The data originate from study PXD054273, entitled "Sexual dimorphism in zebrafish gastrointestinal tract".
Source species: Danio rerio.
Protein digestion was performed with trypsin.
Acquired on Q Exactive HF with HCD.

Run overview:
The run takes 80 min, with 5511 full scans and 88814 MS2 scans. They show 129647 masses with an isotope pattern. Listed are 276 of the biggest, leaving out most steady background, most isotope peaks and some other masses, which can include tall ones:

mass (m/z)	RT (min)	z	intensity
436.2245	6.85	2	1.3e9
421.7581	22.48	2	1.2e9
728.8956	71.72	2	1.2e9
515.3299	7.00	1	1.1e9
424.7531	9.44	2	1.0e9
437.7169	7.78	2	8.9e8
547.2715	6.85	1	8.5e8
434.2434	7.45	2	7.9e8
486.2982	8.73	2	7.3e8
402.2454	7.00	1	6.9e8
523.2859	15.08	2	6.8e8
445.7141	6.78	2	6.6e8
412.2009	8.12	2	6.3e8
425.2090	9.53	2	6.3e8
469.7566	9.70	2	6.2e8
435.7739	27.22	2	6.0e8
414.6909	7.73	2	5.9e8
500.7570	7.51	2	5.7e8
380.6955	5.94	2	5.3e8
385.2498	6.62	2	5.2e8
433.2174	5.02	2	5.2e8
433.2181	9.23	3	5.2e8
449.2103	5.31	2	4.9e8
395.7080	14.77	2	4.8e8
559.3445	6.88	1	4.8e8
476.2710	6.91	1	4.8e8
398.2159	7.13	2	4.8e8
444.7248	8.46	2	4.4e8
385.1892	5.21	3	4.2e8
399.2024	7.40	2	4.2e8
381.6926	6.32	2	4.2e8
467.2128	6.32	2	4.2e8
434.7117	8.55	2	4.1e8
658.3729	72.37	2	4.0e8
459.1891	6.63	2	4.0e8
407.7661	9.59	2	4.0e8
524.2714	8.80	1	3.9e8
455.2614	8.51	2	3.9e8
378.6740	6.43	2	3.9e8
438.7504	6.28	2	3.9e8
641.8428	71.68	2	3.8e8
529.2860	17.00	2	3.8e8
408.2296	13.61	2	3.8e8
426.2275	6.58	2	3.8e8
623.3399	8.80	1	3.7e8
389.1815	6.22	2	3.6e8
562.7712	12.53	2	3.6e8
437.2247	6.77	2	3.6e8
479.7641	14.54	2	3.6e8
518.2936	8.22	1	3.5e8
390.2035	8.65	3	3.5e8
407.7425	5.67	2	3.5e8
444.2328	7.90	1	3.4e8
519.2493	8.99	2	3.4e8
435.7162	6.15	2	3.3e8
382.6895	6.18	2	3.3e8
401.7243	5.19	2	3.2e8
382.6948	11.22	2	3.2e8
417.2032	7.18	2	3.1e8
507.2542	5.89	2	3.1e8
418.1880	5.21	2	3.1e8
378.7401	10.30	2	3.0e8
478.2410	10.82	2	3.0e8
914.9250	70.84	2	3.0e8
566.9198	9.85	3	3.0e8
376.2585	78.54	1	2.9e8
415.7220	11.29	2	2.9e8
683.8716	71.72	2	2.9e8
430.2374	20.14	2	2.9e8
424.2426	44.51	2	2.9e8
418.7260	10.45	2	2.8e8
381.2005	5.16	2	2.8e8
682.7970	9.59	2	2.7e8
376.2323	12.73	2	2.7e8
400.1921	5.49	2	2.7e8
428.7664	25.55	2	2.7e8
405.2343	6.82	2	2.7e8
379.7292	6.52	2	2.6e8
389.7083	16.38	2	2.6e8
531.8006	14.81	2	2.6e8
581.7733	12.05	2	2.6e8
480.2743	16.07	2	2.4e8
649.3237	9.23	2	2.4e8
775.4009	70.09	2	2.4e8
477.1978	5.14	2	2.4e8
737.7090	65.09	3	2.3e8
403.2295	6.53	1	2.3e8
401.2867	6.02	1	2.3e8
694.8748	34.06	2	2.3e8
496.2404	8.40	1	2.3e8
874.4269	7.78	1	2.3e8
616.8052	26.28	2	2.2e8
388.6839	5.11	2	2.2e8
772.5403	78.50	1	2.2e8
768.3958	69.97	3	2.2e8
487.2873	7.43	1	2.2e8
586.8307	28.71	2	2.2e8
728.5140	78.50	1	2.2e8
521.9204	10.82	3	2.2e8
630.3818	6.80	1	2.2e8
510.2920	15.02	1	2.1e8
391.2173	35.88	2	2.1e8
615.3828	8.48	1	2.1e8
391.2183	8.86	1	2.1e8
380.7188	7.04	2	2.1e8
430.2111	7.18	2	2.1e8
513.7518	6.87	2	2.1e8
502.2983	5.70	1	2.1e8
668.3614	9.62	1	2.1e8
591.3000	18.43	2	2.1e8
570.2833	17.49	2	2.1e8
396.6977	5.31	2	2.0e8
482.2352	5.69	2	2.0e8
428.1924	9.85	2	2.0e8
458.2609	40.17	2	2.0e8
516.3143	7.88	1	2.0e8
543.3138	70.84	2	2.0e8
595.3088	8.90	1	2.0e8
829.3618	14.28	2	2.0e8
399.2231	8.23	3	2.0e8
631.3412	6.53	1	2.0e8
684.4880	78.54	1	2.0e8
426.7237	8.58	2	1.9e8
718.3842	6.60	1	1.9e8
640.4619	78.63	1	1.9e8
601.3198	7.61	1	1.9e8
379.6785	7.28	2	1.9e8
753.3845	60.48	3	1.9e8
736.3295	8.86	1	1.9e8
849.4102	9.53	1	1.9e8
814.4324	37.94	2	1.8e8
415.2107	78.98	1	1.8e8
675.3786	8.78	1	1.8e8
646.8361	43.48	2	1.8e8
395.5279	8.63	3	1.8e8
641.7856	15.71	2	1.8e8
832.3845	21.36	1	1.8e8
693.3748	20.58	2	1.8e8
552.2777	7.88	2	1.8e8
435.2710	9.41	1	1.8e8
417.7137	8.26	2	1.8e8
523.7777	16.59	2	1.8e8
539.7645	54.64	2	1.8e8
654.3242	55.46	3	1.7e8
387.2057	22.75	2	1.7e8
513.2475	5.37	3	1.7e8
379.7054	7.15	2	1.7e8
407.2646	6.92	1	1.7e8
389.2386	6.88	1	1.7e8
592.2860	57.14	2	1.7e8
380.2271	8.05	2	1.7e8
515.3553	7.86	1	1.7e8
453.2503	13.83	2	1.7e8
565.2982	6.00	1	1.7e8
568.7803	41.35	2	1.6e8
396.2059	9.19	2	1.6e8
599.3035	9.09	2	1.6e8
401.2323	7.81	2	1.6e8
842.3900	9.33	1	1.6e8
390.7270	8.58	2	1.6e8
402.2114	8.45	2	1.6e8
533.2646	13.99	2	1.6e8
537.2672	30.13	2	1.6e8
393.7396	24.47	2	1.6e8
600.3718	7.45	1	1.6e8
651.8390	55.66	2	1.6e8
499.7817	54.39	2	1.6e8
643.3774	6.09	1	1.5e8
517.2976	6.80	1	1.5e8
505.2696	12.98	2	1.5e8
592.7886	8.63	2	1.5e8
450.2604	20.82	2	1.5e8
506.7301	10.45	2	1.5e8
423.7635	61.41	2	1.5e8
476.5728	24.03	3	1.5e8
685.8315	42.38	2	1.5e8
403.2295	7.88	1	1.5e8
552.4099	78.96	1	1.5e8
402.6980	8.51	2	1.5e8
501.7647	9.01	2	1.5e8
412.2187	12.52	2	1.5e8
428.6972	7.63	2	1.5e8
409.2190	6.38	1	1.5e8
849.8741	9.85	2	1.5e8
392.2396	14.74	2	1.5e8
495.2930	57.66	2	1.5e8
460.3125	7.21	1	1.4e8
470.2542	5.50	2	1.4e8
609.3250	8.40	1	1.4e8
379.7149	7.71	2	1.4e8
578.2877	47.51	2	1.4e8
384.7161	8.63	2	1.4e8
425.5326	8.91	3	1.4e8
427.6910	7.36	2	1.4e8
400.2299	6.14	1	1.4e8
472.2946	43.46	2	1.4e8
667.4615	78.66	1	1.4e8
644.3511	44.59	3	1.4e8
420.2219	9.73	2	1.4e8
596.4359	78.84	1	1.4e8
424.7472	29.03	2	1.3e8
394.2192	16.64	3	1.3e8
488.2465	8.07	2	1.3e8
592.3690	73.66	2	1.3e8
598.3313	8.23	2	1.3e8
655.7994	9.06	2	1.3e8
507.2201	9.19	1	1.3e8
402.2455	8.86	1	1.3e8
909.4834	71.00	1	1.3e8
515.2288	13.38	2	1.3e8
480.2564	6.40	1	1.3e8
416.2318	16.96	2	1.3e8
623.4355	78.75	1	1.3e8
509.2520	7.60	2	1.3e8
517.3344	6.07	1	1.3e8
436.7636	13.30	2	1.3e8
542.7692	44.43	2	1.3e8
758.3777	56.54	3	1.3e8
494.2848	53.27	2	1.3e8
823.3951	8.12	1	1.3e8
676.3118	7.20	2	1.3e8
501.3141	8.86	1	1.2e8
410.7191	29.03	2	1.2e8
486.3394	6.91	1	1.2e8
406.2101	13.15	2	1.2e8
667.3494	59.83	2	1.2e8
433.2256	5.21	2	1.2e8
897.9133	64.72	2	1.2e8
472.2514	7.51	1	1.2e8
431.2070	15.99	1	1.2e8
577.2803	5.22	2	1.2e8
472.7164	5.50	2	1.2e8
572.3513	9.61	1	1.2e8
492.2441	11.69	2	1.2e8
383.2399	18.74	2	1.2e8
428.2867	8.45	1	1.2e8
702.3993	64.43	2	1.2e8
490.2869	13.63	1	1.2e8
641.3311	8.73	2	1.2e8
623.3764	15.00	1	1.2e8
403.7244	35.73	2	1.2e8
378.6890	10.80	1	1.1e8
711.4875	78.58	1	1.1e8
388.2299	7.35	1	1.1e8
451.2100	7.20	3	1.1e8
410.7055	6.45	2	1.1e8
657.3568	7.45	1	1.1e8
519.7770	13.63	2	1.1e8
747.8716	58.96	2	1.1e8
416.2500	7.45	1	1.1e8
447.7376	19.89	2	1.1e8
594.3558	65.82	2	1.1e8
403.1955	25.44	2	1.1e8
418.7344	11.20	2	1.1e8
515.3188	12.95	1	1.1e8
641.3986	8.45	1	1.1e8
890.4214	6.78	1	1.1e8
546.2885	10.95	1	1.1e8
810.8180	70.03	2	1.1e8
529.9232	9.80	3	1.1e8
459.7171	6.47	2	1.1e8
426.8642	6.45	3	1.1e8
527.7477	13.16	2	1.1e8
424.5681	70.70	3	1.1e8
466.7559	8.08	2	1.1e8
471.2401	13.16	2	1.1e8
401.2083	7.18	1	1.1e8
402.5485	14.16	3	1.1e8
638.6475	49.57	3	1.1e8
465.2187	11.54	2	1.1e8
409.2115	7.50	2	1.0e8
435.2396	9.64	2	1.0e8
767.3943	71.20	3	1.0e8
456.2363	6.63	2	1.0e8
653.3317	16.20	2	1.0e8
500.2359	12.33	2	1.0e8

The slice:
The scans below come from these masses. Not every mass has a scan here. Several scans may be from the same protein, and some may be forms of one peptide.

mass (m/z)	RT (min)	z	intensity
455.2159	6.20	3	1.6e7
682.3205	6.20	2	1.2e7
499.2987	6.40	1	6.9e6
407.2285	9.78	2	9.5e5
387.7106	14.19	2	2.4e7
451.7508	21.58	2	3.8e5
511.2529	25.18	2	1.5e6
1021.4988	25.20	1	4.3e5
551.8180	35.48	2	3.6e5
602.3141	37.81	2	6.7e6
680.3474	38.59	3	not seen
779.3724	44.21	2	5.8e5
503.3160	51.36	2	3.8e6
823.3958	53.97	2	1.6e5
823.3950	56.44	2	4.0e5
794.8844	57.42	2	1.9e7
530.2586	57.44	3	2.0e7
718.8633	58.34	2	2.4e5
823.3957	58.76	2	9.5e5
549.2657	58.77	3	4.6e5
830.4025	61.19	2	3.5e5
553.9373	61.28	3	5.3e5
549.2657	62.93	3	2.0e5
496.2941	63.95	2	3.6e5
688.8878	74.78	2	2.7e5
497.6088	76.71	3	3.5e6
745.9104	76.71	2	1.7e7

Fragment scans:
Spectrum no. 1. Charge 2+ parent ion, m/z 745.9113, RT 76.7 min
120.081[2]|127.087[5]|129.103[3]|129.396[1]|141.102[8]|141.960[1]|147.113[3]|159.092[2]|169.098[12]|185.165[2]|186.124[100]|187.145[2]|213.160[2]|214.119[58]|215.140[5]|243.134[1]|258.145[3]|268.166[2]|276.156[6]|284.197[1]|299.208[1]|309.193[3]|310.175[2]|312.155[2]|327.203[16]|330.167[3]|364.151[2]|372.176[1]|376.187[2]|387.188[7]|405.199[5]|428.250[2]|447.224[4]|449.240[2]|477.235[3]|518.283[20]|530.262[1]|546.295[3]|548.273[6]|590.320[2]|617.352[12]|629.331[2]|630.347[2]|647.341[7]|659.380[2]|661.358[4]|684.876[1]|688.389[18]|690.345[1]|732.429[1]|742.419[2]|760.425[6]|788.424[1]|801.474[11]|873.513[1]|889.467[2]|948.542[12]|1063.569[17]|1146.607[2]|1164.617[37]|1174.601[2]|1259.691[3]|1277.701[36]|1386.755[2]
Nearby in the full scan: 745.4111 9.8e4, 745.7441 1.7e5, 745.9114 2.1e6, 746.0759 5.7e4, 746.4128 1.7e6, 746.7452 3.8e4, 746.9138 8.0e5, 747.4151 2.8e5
Top candidate: NVLTDFLAVLEEK
Estimated confidence: firm
Source protein: Receptor expression-enhancing protein (zgc:101744, B0S784)
Assigned peaks: 147.113 [y1]; 276.156 [y2]; 405.199 [y3]; 518.283 [y4]; 617.352 [y5]; 688.389 [y6]; 801.474 [y7]; 948.542 [y8]; 1063.569 [y9]; 1164.617 [y10]; 1277.701 [y11]; 214.119 [b2]; 327.203 [b3]; 428.250 [b4]; 690.345 [b6]; 129.103 [y1-18]; 258.145 [y2-18]; 387.188 [y3-18]; 1146.607 [y10-18]; 1259.691 [y11-18]; 630.347 [y11-18(2+)]; 309.193 [b3-18]; 310.175 [b3-17]; 186.124 [a2]; 299.208 [a3]; 185.165 [VL-28 internal]; 187.145 [LT-28 internal]; 213.160 [VL internal]; 215.140 [LT internal]; 243.134 [LE internal]; 284.197 [LAV internal]; 312.155 [LTD-18 internal]; 330.167 [LTD internal]; 364.151 [TDF internal]; 372.176 [LEE internal]; 376.187 [DFL internal]; 447.224 [DFLA internal]; 477.235 [LTDF internal]; 120.081 [imm. F]

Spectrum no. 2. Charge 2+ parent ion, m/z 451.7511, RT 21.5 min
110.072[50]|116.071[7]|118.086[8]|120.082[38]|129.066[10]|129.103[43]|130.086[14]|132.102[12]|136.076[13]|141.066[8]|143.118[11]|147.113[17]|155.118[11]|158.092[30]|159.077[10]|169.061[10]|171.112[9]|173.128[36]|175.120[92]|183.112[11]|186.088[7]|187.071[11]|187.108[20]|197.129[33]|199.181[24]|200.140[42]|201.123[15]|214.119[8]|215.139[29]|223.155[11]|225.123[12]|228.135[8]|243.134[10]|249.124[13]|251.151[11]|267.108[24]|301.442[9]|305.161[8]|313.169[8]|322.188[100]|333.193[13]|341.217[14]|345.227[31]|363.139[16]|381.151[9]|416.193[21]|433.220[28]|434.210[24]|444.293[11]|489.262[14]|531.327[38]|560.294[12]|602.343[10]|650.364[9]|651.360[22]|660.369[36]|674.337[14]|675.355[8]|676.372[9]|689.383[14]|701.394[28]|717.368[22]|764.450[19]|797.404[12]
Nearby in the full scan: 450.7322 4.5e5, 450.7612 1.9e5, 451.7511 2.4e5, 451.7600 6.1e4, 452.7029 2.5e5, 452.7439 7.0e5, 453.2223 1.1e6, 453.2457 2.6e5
Top candidate: ELESVGIR
Estimated confidence: good
Source protein: Developmentally-regulated GTP-binding protein 2 (drg2, Q6TH20)
Assigned peaks: 175.120 [y1]; 345.227 [y3]; 444.293 [y4]; 531.327 [y5]; 660.369 [y6]; 243.134 [b2]; 158.092 [y1-17]; 225.123 [b2-18]; 215.139 [a2]

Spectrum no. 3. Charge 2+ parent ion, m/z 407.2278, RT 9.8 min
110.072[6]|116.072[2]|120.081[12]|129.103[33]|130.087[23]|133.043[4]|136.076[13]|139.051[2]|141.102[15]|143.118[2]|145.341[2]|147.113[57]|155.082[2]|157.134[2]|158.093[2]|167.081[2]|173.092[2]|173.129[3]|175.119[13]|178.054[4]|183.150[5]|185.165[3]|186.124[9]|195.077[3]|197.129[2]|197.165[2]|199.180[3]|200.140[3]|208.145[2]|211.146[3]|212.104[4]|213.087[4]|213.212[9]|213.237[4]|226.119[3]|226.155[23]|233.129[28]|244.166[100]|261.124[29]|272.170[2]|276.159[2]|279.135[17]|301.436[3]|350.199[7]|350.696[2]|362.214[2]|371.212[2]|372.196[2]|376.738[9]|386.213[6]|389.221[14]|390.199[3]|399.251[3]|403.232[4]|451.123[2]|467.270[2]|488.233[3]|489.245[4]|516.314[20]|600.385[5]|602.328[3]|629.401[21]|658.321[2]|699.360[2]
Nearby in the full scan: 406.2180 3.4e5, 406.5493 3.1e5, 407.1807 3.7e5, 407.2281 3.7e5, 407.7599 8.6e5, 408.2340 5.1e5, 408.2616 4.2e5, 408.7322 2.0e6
Top candidate: unassigned

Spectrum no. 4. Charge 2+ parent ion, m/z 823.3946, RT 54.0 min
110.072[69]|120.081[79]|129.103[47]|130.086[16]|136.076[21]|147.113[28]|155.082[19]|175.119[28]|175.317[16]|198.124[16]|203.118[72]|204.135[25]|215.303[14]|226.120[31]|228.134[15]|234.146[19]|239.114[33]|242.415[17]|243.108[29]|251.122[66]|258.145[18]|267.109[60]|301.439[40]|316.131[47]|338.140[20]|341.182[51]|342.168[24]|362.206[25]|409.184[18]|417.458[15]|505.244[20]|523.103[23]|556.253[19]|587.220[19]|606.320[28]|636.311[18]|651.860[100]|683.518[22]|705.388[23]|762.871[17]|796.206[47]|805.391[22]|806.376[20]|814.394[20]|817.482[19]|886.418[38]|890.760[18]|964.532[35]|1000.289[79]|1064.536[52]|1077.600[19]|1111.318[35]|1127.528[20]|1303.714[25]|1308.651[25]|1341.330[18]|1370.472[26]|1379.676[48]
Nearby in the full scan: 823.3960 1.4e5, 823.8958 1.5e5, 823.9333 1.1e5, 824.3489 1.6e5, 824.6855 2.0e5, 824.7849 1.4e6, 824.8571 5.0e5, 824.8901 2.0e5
Top candidate: HEAAFD[Carbamidomethyl]NVVSDLSGK
Estimated confidence: fair
Source protein: Receptor expression-enhancing protein (zgc:101744, B0S784), if the peptide is right
Assigned peaks: 147.113 [y1]; 204.135 [y2]; 606.320 [y6]; 705.388 [y7]; 1308.651 [y12]; 1379.676 [y13]; 267.109 [b2]; 338.140 [b3]; 409.184 [b4]; 556.253 [b5]; 1127.528 [b10]; 129.103 [y1-18]; 130.086 [y1-17]; 239.114 [a2]; 814.394 [p-18(2+)]; 258.145 [LSG internal]; 110.072 [imm. H]; 120.081 [imm. F]

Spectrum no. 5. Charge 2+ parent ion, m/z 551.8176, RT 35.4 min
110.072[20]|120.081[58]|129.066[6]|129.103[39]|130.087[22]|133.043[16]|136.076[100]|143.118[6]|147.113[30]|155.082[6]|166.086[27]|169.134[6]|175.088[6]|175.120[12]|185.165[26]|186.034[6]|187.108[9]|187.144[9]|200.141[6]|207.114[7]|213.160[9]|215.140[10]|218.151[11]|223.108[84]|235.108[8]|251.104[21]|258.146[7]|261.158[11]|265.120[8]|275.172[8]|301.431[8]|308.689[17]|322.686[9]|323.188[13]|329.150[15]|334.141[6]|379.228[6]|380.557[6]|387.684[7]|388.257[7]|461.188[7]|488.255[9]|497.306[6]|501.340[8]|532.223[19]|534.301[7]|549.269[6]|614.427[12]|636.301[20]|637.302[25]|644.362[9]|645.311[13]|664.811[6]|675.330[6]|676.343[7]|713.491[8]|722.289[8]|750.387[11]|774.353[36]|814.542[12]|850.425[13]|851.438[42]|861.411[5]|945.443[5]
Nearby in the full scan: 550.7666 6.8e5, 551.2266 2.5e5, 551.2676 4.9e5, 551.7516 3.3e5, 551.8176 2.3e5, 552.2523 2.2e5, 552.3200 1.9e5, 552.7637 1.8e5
Top candidate: AGC[Carbamidomethyl]TVLLIQK
Estimated confidence: good
Source protein: T-complex protein 1 subunit delta (cct4, Q6PH46)
Assigned peaks: 147.113 [y1]; 275.172 [y2]; 388.257 [y3]; 501.340 [y4]; 614.427 [y5]; 713.491 [y6]; 814.542 [y7]; 129.066 [b2]; 129.103 [y1-18]; 130.087 [y1-17]; 258.146 [y2-17]; 133.043 [imm. C(cam)]

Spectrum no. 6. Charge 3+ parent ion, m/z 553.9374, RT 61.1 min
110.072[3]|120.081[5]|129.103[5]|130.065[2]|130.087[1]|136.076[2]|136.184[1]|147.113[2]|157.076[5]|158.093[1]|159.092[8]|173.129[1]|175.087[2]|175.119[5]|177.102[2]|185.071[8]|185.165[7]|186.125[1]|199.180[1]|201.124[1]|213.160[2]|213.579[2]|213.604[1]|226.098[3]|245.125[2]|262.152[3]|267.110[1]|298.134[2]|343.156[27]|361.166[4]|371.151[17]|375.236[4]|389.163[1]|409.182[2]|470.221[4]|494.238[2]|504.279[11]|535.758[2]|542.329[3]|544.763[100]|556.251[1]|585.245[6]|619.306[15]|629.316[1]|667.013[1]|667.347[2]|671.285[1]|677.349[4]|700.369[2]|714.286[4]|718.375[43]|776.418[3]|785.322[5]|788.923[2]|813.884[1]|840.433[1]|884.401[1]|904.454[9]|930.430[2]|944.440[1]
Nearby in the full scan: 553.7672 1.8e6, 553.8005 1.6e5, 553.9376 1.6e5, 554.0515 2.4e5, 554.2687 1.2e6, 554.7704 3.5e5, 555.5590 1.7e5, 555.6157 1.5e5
Top candidate: HEAAFDNVVSDLSGKA
Estimated confidence: good
Source protein: Receptor expression-enhancing protein (zgc:101744, B0S784)
Assigned peaks: 677.349 [y7]; 776.418 [y8]; 267.110 [b2]; 409.182 [b4]; 556.251 [b5]; 671.285 [b6]; 785.322 [b7]; 884.401 [b8]; 535.758 [b10(2+)]; 201.124 [y2-17]; 110.072 [imm. H]; 120.081 [imm. F]

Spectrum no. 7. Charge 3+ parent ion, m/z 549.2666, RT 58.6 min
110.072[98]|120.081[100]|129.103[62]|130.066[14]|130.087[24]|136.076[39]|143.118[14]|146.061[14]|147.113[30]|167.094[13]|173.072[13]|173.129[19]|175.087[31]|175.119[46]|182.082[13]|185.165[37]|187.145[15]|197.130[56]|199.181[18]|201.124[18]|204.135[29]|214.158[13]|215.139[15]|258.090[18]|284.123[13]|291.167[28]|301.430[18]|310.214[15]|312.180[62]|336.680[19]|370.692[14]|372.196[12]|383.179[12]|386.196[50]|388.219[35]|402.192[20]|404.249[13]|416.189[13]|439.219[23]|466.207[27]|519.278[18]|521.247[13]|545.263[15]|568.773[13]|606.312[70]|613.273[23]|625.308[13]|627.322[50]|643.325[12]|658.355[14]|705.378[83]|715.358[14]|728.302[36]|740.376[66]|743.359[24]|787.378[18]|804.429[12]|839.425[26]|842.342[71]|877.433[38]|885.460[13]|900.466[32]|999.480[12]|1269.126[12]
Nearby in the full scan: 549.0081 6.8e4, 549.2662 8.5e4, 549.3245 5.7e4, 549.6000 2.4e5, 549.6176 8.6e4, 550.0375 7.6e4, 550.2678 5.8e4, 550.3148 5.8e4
Top candidate: H[Carbamidomethyl]EAAFDNVVSDLSGK
Estimated confidence: speculative
Also possible: [Carbamidomethyl]-HEAAFDNVVSDLSGK, speculative; HE[Carbamidomethyl]AAFDNVVSDLSGK, speculative
Source protein: Receptor expression-enhancing protein (zgc:101744, B0S784), if the peptide is right
Assigned peaks for the first candidate: 147.113 [y1]; 204.135 [y2]; 291.167 [y3]; 404.249 [y4]; 519.278 [y5]; 606.312 [y6]; 705.378 [y7]; 466.207 [b4]; 613.273 [b5]; 728.302 [b6]; 842.342 [b7]; 129.103 [y1-18]; 130.087 [y1-17]; 167.094 [a1]; 110.072 [imm. H]; 120.081 [imm. F]

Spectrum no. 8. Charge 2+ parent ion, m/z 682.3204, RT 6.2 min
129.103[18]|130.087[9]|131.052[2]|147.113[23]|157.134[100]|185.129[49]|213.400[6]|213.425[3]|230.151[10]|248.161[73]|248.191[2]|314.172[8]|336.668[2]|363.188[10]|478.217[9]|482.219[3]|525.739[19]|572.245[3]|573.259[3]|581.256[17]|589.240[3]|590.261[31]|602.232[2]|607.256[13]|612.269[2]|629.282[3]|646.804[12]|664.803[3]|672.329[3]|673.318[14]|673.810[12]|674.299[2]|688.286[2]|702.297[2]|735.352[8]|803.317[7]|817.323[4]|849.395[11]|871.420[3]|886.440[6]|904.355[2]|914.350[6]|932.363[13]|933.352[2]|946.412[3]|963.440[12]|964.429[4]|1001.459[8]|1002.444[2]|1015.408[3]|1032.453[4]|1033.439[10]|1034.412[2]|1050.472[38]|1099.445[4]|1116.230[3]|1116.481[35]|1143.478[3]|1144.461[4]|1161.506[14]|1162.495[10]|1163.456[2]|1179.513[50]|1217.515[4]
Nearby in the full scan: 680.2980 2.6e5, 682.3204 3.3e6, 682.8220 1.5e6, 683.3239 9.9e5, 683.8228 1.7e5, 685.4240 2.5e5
Top candidate: AIESNNKEDDTK
Estimated confidence: firm
Source protein: Receptor expression-enhancing protein (zgc:101744, B0S784)
Assigned peaks: 147.113 [y1]; 248.161 [y2]; 363.188 [y3]; 478.217 [y4]; 607.256 [y5]; 735.352 [y6]; 849.395 [y7]; 963.440 [y8]; 482.219 [y8(2+)]; 1050.472 [y9]; 525.739 [y9(2+)]; 1179.513 [y10]; 590.261 [y10(2+)]; 646.804 [y11(2+)]; 185.129 [b2]; 314.172 [b3]; 629.282 [b6]; 1001.459 [b9]; 1116.481 [b10]; 129.103 [y1-18]; 130.087 [y1-17]; 230.151 [y2-18]; 589.240 [y5-18]; 946.412 [y8-17]; 1032.453 [y9-18]; 1033.439 [y9-17]; 1161.506 [y10-18]; 1162.495 [y10-17]; 581.256 [y10-18(2+)]; 612.269 [b6-17]; 1099.445 [b10-17]; 157.134 [a2]; 673.318 [p-18(2+)]; 673.810 [p-17(2+)]

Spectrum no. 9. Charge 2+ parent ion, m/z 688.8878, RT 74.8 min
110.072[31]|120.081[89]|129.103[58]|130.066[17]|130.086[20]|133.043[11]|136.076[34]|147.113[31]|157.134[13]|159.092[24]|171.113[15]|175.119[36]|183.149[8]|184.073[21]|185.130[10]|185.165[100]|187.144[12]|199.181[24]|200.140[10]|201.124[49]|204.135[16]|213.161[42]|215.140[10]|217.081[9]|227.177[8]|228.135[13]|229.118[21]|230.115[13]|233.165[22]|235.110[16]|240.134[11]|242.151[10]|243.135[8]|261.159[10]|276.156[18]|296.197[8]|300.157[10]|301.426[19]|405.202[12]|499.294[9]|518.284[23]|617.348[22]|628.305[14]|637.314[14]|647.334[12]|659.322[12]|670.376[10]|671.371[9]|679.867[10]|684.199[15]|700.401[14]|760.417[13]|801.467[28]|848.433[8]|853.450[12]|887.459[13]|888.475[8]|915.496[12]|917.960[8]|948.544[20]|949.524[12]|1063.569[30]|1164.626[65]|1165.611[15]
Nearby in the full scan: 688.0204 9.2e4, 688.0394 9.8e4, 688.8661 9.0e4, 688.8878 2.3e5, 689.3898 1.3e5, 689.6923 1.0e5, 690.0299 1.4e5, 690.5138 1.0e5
Compared with scan 1, this peptide measures about 114.05 Da lighter. Shared peaks include scan 1's y2, y3, y4, y5, y7, y8, y9 and y10. Moved by the same mass: that scan's b3 to 213.161 (b2 here).
Top candidate: VLTDFLAVLEEK
Estimated confidence: firm
Source protein: Receptor expression-enhancing protein (zgc:101744, B0S784)
Assigned peaks: 147.113 [y1]; 276.156 [y2]; 405.202 [y3]; 518.284 [y4]; 617.348 [y5]; 801.467 [y7]; 948.544 [y8]; 1063.569 [y9]; 1164.626 [y10]; 213.161 [b2]; 760.417 [b7]; 129.103 [y1-18]; 130.086 [y1-17]; 670.376 [y6-18]; 296.197 [b3-18]; 671.371 [b6-18]; 185.165 [a2]; 157.134 [LA-28 internal]; 171.113 [AV internal]; 185.130 [LA internal]; 187.144 [LT-28 internal]; 215.140 [LT internal]; 217.081 [TD internal]; 233.165 [FL-28 internal]; 243.135 [LE internal]; 261.159 [FL internal]; 120.081 [imm. F]

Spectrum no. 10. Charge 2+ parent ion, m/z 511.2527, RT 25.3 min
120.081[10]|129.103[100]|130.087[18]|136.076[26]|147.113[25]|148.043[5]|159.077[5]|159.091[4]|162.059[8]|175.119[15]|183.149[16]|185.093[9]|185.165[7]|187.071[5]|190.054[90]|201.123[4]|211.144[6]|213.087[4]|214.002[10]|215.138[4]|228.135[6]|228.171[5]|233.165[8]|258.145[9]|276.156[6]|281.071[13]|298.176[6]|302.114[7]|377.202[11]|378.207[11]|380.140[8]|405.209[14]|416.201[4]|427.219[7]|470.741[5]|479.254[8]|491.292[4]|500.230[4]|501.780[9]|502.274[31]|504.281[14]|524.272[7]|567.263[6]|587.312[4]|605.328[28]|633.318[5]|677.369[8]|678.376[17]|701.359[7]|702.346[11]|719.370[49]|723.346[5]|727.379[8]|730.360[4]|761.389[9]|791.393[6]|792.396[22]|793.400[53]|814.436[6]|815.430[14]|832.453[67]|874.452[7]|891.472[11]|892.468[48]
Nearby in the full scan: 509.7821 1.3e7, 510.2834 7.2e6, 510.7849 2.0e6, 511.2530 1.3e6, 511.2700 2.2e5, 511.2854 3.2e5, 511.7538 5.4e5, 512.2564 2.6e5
Top candidate: [Acetyl]-M[Oxidation]LNTVTER
Estimated confidence: firm
Source protein: Receptor expression-enhancing protein (zgc:101744, B0S784)
Assigned peaks: 175.119 [y1]; 405.209 [y3]; 504.281 [y4]; 605.328 [y5]; 719.370 [y6]; 832.453 [y7]; 190.054 [b1]; 587.312 [y5-18]; 701.359 [y6-18]; 702.346 [y6-17]; 814.436 [y7-18]; 815.430 [y7-17]; 162.059 [a1]; 479.254 [p-64(2+)]

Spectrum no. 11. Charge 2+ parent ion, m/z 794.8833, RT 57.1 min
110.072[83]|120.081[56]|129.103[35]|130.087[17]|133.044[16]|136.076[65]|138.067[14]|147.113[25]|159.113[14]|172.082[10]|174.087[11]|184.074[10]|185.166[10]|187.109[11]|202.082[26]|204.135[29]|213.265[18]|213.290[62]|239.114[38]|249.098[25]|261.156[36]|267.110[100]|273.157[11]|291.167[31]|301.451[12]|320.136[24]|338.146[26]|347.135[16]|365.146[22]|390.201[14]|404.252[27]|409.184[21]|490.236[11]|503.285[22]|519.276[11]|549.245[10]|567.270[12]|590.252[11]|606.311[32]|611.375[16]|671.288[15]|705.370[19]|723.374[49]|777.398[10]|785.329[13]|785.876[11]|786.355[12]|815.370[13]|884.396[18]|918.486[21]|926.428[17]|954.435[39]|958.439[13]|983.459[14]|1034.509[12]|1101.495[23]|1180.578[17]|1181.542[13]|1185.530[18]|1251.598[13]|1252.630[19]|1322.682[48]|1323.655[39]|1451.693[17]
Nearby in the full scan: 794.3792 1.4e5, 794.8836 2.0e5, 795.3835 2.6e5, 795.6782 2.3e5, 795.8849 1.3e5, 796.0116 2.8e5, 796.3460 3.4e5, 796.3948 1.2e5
Relative to scan 6, this peptide measures about 71.04 Da lighter. The peaks in common include that scan's b2, b4, b6, b7 and b8. Moved by the same mass: that scan's y7 to 606.311 (y6 here), y8 to 705.370 (y7 here).
Top candidate: HEAAFDNVVSDLSGK
Estimated confidence: firm
Source protein: Receptor expression-enhancing protein (zgc:101744, B0S784)
Assigned peaks: 147.113 [y1]; 204.135 [y2]; 291.167 [y3]; 404.252 [y4]; 519.276 [y5]; 606.311 [y6]; 705.370 [y7]; 918.486 [y9]; 1180.578 [y11]; 1251.598 [y12]; 1322.682 [y13]; 1451.693 [y14]; 267.110 [b2]; 338.146 [b3]; 409.184 [b4]; 671.288 [b6]; 785.329 [b7]; 884.396 [b8]; 983.459 [b9]; 1185.530 [b11]; 129.103 [y1-18]; 130.087 [y1-17]; 187.109 [y2-17]; 273.157 [y3-18]; 249.098 [b2-18]; 320.136 [b3-18]; 239.114 [a2]; 785.876 [p-18(2+)]; 110.072 [imm. H]; 120.081 [imm. F]

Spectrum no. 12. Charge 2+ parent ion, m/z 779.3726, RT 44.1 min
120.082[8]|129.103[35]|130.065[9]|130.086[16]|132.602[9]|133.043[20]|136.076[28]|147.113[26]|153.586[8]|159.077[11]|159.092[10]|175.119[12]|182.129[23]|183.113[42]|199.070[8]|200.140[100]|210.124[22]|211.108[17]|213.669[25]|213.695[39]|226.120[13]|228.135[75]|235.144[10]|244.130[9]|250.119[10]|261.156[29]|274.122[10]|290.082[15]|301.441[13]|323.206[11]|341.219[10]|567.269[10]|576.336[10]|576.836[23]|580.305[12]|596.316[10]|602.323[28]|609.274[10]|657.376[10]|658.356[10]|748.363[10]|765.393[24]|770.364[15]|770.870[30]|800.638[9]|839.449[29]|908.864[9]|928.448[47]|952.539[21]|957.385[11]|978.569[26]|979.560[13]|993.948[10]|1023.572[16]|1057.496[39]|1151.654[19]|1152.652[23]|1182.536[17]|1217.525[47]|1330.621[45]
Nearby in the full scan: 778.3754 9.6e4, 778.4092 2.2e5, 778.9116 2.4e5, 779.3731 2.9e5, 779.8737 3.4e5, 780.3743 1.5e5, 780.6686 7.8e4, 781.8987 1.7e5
Top candidate: QVIC[Carbamidomethyl]EYYNNLNK
Estimated confidence: firm
Source protein: Transmembrane protein 176l.2 isoform X1 (tmem176l.2, A0AC58HET0)
Assigned peaks: 147.113 [y1]; 261.156 [y2]; 602.323 [y5]; 765.393 [y6]; 928.448 [y7]; 1057.496 [y8]; 1217.525 [y9]; 609.274 [y9(2+)]; 1330.621 [y10]; 228.135 [b2]; 341.219 [b3]; 129.103 [y1-18]; 130.086 [y1-17]; 244.130 [y2-17]; 748.363 [y6-17]; 210.124 [b2-18]; 211.108 [b2-17]; 323.206 [b3-18]; 200.140 [a2]; 770.364 [p-18(2+)]; 770.870 [p-17(2+)]; 274.122 [IC[Carbamidomethyl] internal]; 290.082 [C[Carbamidomethyl]E internal]; 133.043 [imm. C(cam)]; 136.076 [imm. Y]

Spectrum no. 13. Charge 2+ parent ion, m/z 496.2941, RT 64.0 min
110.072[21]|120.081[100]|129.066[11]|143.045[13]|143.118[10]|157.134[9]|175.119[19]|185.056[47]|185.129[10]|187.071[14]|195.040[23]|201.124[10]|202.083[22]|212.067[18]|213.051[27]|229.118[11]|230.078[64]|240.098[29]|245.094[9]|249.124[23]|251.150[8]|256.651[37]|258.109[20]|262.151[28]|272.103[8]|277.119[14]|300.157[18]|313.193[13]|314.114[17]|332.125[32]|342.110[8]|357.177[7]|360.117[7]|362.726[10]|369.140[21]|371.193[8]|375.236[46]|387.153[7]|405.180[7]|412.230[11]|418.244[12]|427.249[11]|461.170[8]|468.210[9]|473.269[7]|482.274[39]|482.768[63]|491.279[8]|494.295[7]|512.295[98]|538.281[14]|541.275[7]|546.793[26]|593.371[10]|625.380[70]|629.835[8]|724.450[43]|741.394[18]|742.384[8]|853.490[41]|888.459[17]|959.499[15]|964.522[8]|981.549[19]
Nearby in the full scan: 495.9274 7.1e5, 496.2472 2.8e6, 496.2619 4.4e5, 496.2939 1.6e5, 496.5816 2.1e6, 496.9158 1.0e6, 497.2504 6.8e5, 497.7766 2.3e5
Top candidate: EGLVVSFIK
Estimated confidence: good
Source protein: Vacuolar protein sorting-associated protein 51 homolog (vps51, Q155U0)
Assigned peaks: 494.295 [y4]; 593.371 [y5]; 187.071 [b2]; 300.157 [b3]; 120.081 [imm. F]
Probably co-isolated: GGIDALAFSLEHQK, 3+, precursor 495.93. Ions: 412.230 [y3]; 541.275 [y4]; 741.394 [y6]; 888.459 [y7]; 959.499 [y8]

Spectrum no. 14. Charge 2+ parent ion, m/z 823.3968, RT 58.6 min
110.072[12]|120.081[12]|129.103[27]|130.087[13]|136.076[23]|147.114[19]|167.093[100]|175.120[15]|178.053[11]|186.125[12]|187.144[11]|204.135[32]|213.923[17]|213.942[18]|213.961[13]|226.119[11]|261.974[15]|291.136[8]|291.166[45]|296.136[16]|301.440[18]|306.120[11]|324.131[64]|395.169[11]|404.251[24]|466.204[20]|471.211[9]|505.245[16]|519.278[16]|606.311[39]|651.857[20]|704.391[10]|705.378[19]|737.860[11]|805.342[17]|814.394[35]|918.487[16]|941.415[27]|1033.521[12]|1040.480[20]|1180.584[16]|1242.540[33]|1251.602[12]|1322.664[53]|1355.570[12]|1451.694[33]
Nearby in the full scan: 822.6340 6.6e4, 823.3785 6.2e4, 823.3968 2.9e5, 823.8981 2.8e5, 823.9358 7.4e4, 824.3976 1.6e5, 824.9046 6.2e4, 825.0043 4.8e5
Compared with scan 11, the neutral mass is about 57.03 Da heavier. Recurring here: scan 11's y4, y5, y6, y7, y9, y11, y13 and y14. Shifted by that mass: that scan's b2 to 324.131, b3 to 395.169, b4 to 466.204, b8 to 941.415, b9 to 1040.480.
Top candidate: H[Carbamidomethyl]EAAFDNVVSDLSGK
Estimated confidence: fair
Also possible: HE[Carbamidomethyl]AAFDNVVSDLSGK, speculative; [Carbamidomethyl]-HEAAFDNVVSDLSGK, speculative
Source protein: Receptor expression-enhancing protein (zgc:101744, B0S784)
Assigned peaks for the first candidate: 147.114 [y1]; 204.135 [y2]; 291.166 [y3]; 404.251 [y4]; 519.278 [y5]; 606.311 [y6]; 705.378 [y7]; 918.487 [y9]; 1033.521 [y10]; 1180.584 [y11]; 1322.664 [y13]; 1451.694 [y14]; 324.131 [b2]; 395.169 [b3]; 466.204 [b4]; 941.415 [b8]; 471.211 [b8(2+)]; 1040.480 [b9]; 1242.540 [b11]; 129.103 [y1-18]; 130.087 [y1-17]; 186.125 [y2-18]; 306.120 [b2-18]; 167.093 [a1]; 296.136 [a2]; 814.394 [p-18(2+)]; 110.072 [imm. H]; 120.081 [imm. F]

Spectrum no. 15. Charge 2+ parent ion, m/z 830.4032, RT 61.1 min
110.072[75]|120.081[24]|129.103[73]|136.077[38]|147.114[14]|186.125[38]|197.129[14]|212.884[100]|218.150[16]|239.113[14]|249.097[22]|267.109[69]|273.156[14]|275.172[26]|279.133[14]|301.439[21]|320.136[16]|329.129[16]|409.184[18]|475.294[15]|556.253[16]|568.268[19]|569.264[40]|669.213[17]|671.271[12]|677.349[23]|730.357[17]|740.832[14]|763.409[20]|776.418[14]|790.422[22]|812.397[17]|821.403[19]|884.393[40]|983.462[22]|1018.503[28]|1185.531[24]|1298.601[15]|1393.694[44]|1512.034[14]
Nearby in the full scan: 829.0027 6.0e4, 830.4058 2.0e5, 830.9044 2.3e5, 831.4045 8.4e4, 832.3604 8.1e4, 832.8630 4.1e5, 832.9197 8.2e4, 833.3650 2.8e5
The same neutral mass as scan 6, at another charge and at about the same time. The peaks in common include that scan's b2, b4, b5, b8, y7 and y8.
Top candidate: HEAAFDNVVSDLSGKA
Estimated confidence: firm
Source protein: Receptor expression-enhancing protein (zgc:101744, B0S784)
Assigned peaks: 218.150 [y2]; 275.172 [y3]; 475.294 [y5]; 677.349 [y7]; 776.418 [y8]; 1393.694 [y14]; 267.109 [b2]; 409.184 [b4]; 556.253 [b5]; 884.393 [b8]; 983.462 [b9]; 1185.531 [b11]; 1298.601 [b12]; 249.097 [b2-18]; 320.136 [b3-18]; 239.113 [a2]; 821.403 [p-18(2+)]; 186.125 [GK internal]; 273.156 [SGK internal]; 110.072 [imm. H]; 120.081 [imm. F]

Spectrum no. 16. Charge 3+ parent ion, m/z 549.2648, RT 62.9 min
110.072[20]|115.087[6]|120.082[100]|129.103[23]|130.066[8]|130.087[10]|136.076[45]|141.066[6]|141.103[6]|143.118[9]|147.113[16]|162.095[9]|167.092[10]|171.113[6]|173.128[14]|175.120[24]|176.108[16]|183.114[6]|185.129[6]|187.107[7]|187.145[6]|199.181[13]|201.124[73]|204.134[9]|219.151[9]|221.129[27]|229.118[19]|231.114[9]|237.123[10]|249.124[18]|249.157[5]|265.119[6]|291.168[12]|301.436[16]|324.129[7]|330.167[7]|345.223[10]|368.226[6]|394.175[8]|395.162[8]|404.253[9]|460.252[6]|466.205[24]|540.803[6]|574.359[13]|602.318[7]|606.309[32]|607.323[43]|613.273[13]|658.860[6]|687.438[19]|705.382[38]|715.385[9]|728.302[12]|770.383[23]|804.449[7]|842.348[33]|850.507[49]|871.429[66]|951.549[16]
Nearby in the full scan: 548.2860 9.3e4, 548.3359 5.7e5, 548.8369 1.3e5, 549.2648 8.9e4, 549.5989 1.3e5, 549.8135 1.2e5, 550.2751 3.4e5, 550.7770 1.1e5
Top candidate: H[Carbamidomethyl]EAAFDNVVSDLSGK
Estimated confidence: speculative
Also possible: [Carbamidomethyl]-HEAAFDNVVSDLSGK, speculative; HE[Carbamidomethyl]AAFDNVVSDLSGK, speculative
Source protein: Receptor expression-enhancing protein (zgc:101744, B0S784), if the peptide is right
Assigned peaks for the first candidate: 147.113 [y1]; 204.134 [y2]; 291.168 [y3]; 404.253 [y4]; 606.309 [y6]; 705.382 [y7]; 804.449 [y8]; 324.129 [b2]; 395.162 [b3]; 466.205 [b4]; 613.273 [b5]; 728.302 [b6]; 842.348 [b7]; 129.103 [y1-18]; 130.087 [y1-17]; 187.107 [y2-17]; 167.092 [a1]; 110.072 [imm. H]; 120.082 [imm. F]

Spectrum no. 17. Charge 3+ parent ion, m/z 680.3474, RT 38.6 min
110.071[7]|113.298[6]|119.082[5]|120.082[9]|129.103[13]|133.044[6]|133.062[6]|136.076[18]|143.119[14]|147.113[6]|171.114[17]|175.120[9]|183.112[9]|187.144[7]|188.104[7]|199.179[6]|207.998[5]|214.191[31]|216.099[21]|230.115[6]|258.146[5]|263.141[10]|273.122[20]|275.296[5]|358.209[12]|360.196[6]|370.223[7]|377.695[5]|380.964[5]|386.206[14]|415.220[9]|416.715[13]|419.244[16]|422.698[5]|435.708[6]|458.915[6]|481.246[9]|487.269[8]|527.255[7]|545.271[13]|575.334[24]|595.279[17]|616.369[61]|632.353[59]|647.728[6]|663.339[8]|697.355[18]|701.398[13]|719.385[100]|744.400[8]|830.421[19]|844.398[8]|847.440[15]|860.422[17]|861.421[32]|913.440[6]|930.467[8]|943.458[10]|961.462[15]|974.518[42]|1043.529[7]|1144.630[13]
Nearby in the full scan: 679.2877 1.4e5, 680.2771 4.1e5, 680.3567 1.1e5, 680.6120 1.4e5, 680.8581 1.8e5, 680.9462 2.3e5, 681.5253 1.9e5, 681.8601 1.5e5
Top candidate: no reliable match

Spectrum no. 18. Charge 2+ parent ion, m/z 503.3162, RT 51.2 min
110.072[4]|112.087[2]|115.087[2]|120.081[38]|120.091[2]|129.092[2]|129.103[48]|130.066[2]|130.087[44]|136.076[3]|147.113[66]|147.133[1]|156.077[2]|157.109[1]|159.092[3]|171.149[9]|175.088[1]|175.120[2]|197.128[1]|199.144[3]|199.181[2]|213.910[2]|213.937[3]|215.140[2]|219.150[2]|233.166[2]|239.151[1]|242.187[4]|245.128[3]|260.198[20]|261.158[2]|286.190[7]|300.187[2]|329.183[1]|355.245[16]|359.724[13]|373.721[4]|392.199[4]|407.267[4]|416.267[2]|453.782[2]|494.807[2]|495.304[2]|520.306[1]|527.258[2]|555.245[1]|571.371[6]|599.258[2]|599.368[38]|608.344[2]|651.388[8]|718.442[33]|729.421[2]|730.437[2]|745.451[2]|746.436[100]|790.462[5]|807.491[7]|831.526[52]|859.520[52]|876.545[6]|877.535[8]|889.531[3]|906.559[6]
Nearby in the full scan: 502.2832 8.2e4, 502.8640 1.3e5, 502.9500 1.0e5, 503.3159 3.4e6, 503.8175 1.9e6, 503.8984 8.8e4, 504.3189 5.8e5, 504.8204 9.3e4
Top candidate: VVRPFFLK
Estimated confidence: firm
Source protein: Receptor expression-enhancing protein (zgc:101744, B0S784)
Assigned peaks: 147.113 [y1]; 260.198 [y2]; 407.267 [y3]; 651.388 [y5]; 807.491 [y6]; 906.559 [y7]; 453.782 [y7(2+)]; 199.144 [b2]; 355.245 [b3]; 599.368 [b5]; 300.187 [b5(2+)]; 746.436 [b6]; 373.721 [b6(2+)]; 859.520 [b7]; 129.103 [y1-18]; 130.087 [y1-17]; 242.187 [y2-18]; 790.462 [y6-17]; 889.531 [y7-17]; 171.149 [a2]; 571.371 [a5]; 718.442 [a6]; 831.526 [a7]; 494.807 [p-17(2+)]; 233.166 [FL-28 internal]; 245.128 [PF internal]; 261.158 [FL internal]; 392.199 [PFF internal]; 112.087 [imm. R-17]; 120.081 [imm. F]; 495.304 [p-17(2+) 13C]

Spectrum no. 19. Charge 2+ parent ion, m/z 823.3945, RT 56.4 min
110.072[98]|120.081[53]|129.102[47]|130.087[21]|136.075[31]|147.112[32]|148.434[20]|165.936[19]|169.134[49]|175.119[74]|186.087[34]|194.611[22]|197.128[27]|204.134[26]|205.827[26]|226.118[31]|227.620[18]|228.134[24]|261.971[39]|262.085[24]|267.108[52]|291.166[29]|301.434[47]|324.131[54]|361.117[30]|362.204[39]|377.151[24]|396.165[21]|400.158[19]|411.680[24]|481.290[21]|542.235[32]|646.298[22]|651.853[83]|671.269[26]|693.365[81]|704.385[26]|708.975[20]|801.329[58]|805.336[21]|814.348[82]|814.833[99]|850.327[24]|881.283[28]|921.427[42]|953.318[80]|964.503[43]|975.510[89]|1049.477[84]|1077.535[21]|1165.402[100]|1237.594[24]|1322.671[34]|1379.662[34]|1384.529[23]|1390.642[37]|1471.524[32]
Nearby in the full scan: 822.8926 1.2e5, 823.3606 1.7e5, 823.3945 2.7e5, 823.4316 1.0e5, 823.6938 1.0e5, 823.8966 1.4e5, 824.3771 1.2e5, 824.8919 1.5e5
Top candidate: HEAAFDNVVSD[Carbamidomethyl]LSGK
Estimated confidence: speculative
Source protein: Receptor expression-enhancing protein (zgc:101744, B0S784), if the peptide is right
Assigned peaks: 147.112 [y1]; 204.134 [y2]; 291.166 [y3]; 975.510 [y9]; 1237.594 [y11]; 1379.662 [y13]; 267.108 [b2]; 671.269 [b6]; 129.102 [y1-18]; 130.087 [y1-17]; 646.298 [y6-17]; 110.072 [imm. H]; 120.081 [imm. F]

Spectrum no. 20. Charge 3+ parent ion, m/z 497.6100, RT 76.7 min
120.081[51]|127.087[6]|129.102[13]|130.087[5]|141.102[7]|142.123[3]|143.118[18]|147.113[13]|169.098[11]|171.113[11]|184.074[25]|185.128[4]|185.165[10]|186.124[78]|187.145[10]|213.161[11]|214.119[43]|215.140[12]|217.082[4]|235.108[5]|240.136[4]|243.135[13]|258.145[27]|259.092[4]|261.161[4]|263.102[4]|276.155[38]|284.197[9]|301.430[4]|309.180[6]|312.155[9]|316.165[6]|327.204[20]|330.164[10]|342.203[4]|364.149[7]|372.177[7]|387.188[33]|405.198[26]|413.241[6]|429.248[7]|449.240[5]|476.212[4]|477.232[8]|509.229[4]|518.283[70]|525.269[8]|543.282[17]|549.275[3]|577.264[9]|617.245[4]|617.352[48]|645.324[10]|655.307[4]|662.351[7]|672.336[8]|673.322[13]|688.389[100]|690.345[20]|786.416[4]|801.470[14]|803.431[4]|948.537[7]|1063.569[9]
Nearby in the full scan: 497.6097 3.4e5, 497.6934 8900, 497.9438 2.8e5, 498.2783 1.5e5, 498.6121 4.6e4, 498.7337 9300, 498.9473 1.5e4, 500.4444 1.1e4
The same neutral mass as scan 1, in a different charge state and at about the same time. Recurring here: that scan's y2, y3, y4, y5, y6, y7, y8 and y9.
Top candidate: NVLTDFLAVLEEK
Estimated confidence: firm
Source protein: Receptor expression-enhancing protein (zgc:101744, B0S784)
Assigned peaks: 147.113 [y1]; 276.155 [y2]; 405.198 [y3]; 518.283 [y4]; 617.352 [y5]; 309.180 [y5(2+)]; 688.389 [y6]; 801.470 [y7]; 948.537 [y8]; 1063.569 [y9]; 214.119 [b2]; 327.204 [b3]; 543.282 [b5]; 690.345 [b6]; 803.431 [b7]; 129.102 [y1-18]; 130.087 [y1-17]; 258.145 [y2-18]; 387.188 [y3-18]; 525.269 [b5-18]; 672.336 [b6-18]; 673.322 [b6-17]; 186.124 [a2]; 662.351 [a6]; 143.118 [AV-28 internal]; 171.113 [AV internal]; 185.128 [LA internal]; 185.165 [VL-28 internal]; 187.145 [LT-28 internal]; 213.161 [VL internal]; 215.140 [LT internal]; 217.082 [TD internal]; 235.108 [DF-28 internal]; 243.135 [LE internal]; 259.092 [EE internal]; 261.161 [FL internal]; 263.102 [DF internal]; 284.197 [LAV internal]; 312.155 [LTD-18 internal]; 330.164 [LTD internal]; 342.203 [VLE internal]; 364.149 [TDF internal]; 372.177 [LEE internal]; 413.241 [AVLE internal]; 477.232 [LTDF internal]; 120.081 [imm. F]

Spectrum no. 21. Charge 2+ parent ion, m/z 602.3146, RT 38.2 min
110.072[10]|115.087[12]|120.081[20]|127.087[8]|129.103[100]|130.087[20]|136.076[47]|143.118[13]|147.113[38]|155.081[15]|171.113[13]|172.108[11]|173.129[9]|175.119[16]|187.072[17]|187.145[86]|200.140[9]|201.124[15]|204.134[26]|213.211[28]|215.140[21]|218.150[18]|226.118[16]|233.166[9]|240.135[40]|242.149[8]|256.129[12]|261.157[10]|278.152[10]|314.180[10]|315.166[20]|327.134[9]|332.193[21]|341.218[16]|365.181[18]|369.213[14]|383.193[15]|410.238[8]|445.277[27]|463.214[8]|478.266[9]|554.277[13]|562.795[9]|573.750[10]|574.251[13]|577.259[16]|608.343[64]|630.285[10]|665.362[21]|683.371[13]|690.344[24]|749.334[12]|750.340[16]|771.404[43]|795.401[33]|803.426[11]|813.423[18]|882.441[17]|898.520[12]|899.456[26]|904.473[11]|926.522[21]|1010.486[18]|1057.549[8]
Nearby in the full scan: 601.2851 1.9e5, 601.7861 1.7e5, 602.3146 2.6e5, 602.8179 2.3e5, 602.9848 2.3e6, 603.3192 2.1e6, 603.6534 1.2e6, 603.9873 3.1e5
Top candidate: EGLTLLNSDKN
Estimated confidence: good
Source protein: Receptor expression-enhancing protein (zgc:101744, B0S784)
Assigned peaks: 261.157 [y2]; 463.214 [y4]; 577.259 [y5]; 690.344 [y6]; 803.426 [y7]; 904.473 [y8]; 187.072 [b2]; 1057.549 [y10-17]; 383.193 [b4-18]

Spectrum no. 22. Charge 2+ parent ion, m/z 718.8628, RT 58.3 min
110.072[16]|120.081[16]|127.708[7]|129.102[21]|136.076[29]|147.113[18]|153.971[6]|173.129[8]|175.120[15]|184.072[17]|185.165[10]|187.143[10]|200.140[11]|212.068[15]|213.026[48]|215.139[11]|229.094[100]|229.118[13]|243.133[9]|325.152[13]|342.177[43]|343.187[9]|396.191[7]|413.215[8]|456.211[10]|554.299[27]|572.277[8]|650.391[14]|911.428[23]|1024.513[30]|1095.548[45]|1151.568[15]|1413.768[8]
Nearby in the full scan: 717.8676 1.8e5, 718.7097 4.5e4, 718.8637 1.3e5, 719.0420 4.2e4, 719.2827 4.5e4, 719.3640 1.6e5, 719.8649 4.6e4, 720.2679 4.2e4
Top candidate: NNIALENNPFYK
Estimated confidence: firm
Source protein: Cadherin-17 precursor (cdh17, A0AB13A8W0)
Assigned peaks: 147.113 [y1]; 554.299 [y4]; 911.428 [y7]; 1024.513 [y8]; 1095.548 [y9]; 229.094 [b2]; 342.177 [b3]; 413.215 [b4]; 129.102 [y1-18]; 212.068 [b2-17]; 325.152 [b3-17]; 396.191 [b4-17]; 215.139 [LE-28 internal]; 243.133 [LE internal]; 120.081 [imm. F]; 136.076 [imm. Y]

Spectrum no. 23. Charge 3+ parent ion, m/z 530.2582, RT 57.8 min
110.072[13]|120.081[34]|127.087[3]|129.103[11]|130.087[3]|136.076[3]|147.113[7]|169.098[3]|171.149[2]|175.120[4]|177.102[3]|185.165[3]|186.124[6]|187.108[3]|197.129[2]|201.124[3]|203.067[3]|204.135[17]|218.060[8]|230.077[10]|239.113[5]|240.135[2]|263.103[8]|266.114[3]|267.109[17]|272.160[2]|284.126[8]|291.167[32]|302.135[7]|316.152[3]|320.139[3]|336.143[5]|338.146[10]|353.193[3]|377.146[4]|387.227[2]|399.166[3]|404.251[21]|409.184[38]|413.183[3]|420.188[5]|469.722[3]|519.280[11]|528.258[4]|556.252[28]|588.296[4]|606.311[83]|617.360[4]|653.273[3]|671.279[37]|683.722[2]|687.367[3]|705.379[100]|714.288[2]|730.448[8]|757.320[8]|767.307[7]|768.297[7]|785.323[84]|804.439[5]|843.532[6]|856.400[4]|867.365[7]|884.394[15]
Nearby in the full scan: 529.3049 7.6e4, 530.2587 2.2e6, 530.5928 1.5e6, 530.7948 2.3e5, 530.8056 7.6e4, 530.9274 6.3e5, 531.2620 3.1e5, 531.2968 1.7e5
Same neutral mass as scan 11, in a different charge state. The peaks in common include scan 11's b8, y1, y2, y3, y4, y5, y6 and y7.
Top candidate: HEAAFDNVVSDLSGK
Estimated confidence: firm
Source protein: Receptor expression-enhancing protein (zgc:101744, B0S784)
Assigned peaks: 147.113 [y1]; 204.135 [y2]; 291.167 [y3]; 404.251 [y4]; 519.280 [y5]; 606.311 [y6]; 705.379 [y7]; 353.193 [y7(2+)]; 267.109 [b2]; 338.146 [b3]; 409.184 [b4]; 556.252 [b5]; 671.279 [b6]; 336.143 [b6(2+)]; 785.323 [b7]; 884.394 [b8]; 129.103 [y1-18]; 130.087 [y1-17]; 186.124 [y2-18]; 187.108 [y2-17]; 387.227 [y4-17]; 588.296 [y6-18]; 687.367 [y7-18]; 320.139 [b3-18]; 653.273 [b6-18]; 767.307 [b7-18]; 768.297 [b7-17]; 867.365 [b8-17]; 239.113 [a2]; 528.258 [a5]; 856.400 [a8]; 201.124 [LS internal]; 203.067 [SD internal]; 230.077 [DN internal]; 263.103 [FD internal]; 284.126 [VSD-18 internal]; 302.135 [VSD internal]; 316.152 [SDL internal]; 377.146 [FDN internal]; 110.072 [imm. H]; 120.081 [imm. F]

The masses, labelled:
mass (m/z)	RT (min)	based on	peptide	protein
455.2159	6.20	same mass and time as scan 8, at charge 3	AIESNNKEDDTK	Receptor expression-enhancing protein (B0S784)
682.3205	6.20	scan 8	AIESNNKEDDTK	Receptor expression-enhancing protein (B0S784)
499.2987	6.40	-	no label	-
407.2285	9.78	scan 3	no label	-
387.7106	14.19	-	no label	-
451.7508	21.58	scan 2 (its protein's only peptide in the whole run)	ELESVGIR	drg2 (rests on one peptide)
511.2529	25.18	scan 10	[Acetyl]-M[Oxidation]LNTVTER	Receptor expression-enhancing protein (B0S784)
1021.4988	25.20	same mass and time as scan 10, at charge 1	[Acetyl]-M[Oxidation]LNTVTER	Receptor expression-enhancing protein (B0S784)
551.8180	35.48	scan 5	AGC[Carbamidomethyl]TVLLIQK	cct4
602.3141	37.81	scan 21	EGLTLLNSDKN	Receptor expression-enhancing protein (B0S784)
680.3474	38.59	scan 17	no label	-
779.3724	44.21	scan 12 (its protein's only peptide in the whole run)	QVIC[Carbamidomethyl]EYYNNLNK	tmem176l.2 (rests on one peptide)
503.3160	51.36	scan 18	VVRPFFLK	Receptor expression-enhancing protein (B0S784)
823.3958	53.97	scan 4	HEAAFD[Carbamidomethyl]NVVSDLSGK (uncertain)	Receptor expression-enhancing protein (B0S784), if the peptide is right
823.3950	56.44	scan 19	HEAAFDNVVSD[Carbamidomethyl]LSGK (only a guess)	Receptor expression-enhancing protein (B0S784), if the peptide is right
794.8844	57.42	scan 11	HEAAFDNVVSDLSGK	Receptor expression-enhancing protein (B0S784)
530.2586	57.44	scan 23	HEAAFDNVVSDLSGK	Receptor expression-enhancing protein (B0S784)
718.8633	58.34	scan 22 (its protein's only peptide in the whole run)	NNIALENNPFYK	cdh17 (rests on one peptide)
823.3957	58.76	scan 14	H[Carbamidomethyl]EAAFDNVVSDLSGK (site uncertain)	Receptor expression-enhancing protein (B0S784)
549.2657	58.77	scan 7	H[Carbamidomethyl]EAAFDNVVSDLSGK (only a guess)	Receptor expression-enhancing protein (B0S784), if the peptide is right
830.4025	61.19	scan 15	HEAAFDNVVSDLSGKA	Receptor expression-enhancing protein (B0S784)
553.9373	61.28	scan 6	HEAAFDNVVSDLSGKA	Receptor expression-enhancing protein (B0S784)
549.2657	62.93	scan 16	H[Carbamidomethyl]EAAFDNVVSDLSGK (only a guess)	Receptor expression-enhancing protein (B0S784), if the peptide is right
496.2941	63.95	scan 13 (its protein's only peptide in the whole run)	EGLVVSFIK	vps51 (rests on one peptide)
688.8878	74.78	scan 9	VLTDFLAVLEEK	Receptor expression-enhancing protein (B0S784)
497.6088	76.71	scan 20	NVLTDFLAVLEEK	Receptor expression-enhancing protein (B0S784)
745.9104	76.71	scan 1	NVLTDFLAVLEEK	Receptor expression-enhancing protein (B0S784)

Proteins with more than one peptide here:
- Scans 1, 6, 8, 9, 10, 11, 14, 15, 18, 20, 21 and 23: 8 peptides of Receptor expression-enhancing protein (zgc:101744, B0S784). These scans cover residues 1-8, 17-29, 74-85, 140-163 and 173-183 of its 184 residues. Scans 4, 7, 16 and 19 may belong here too.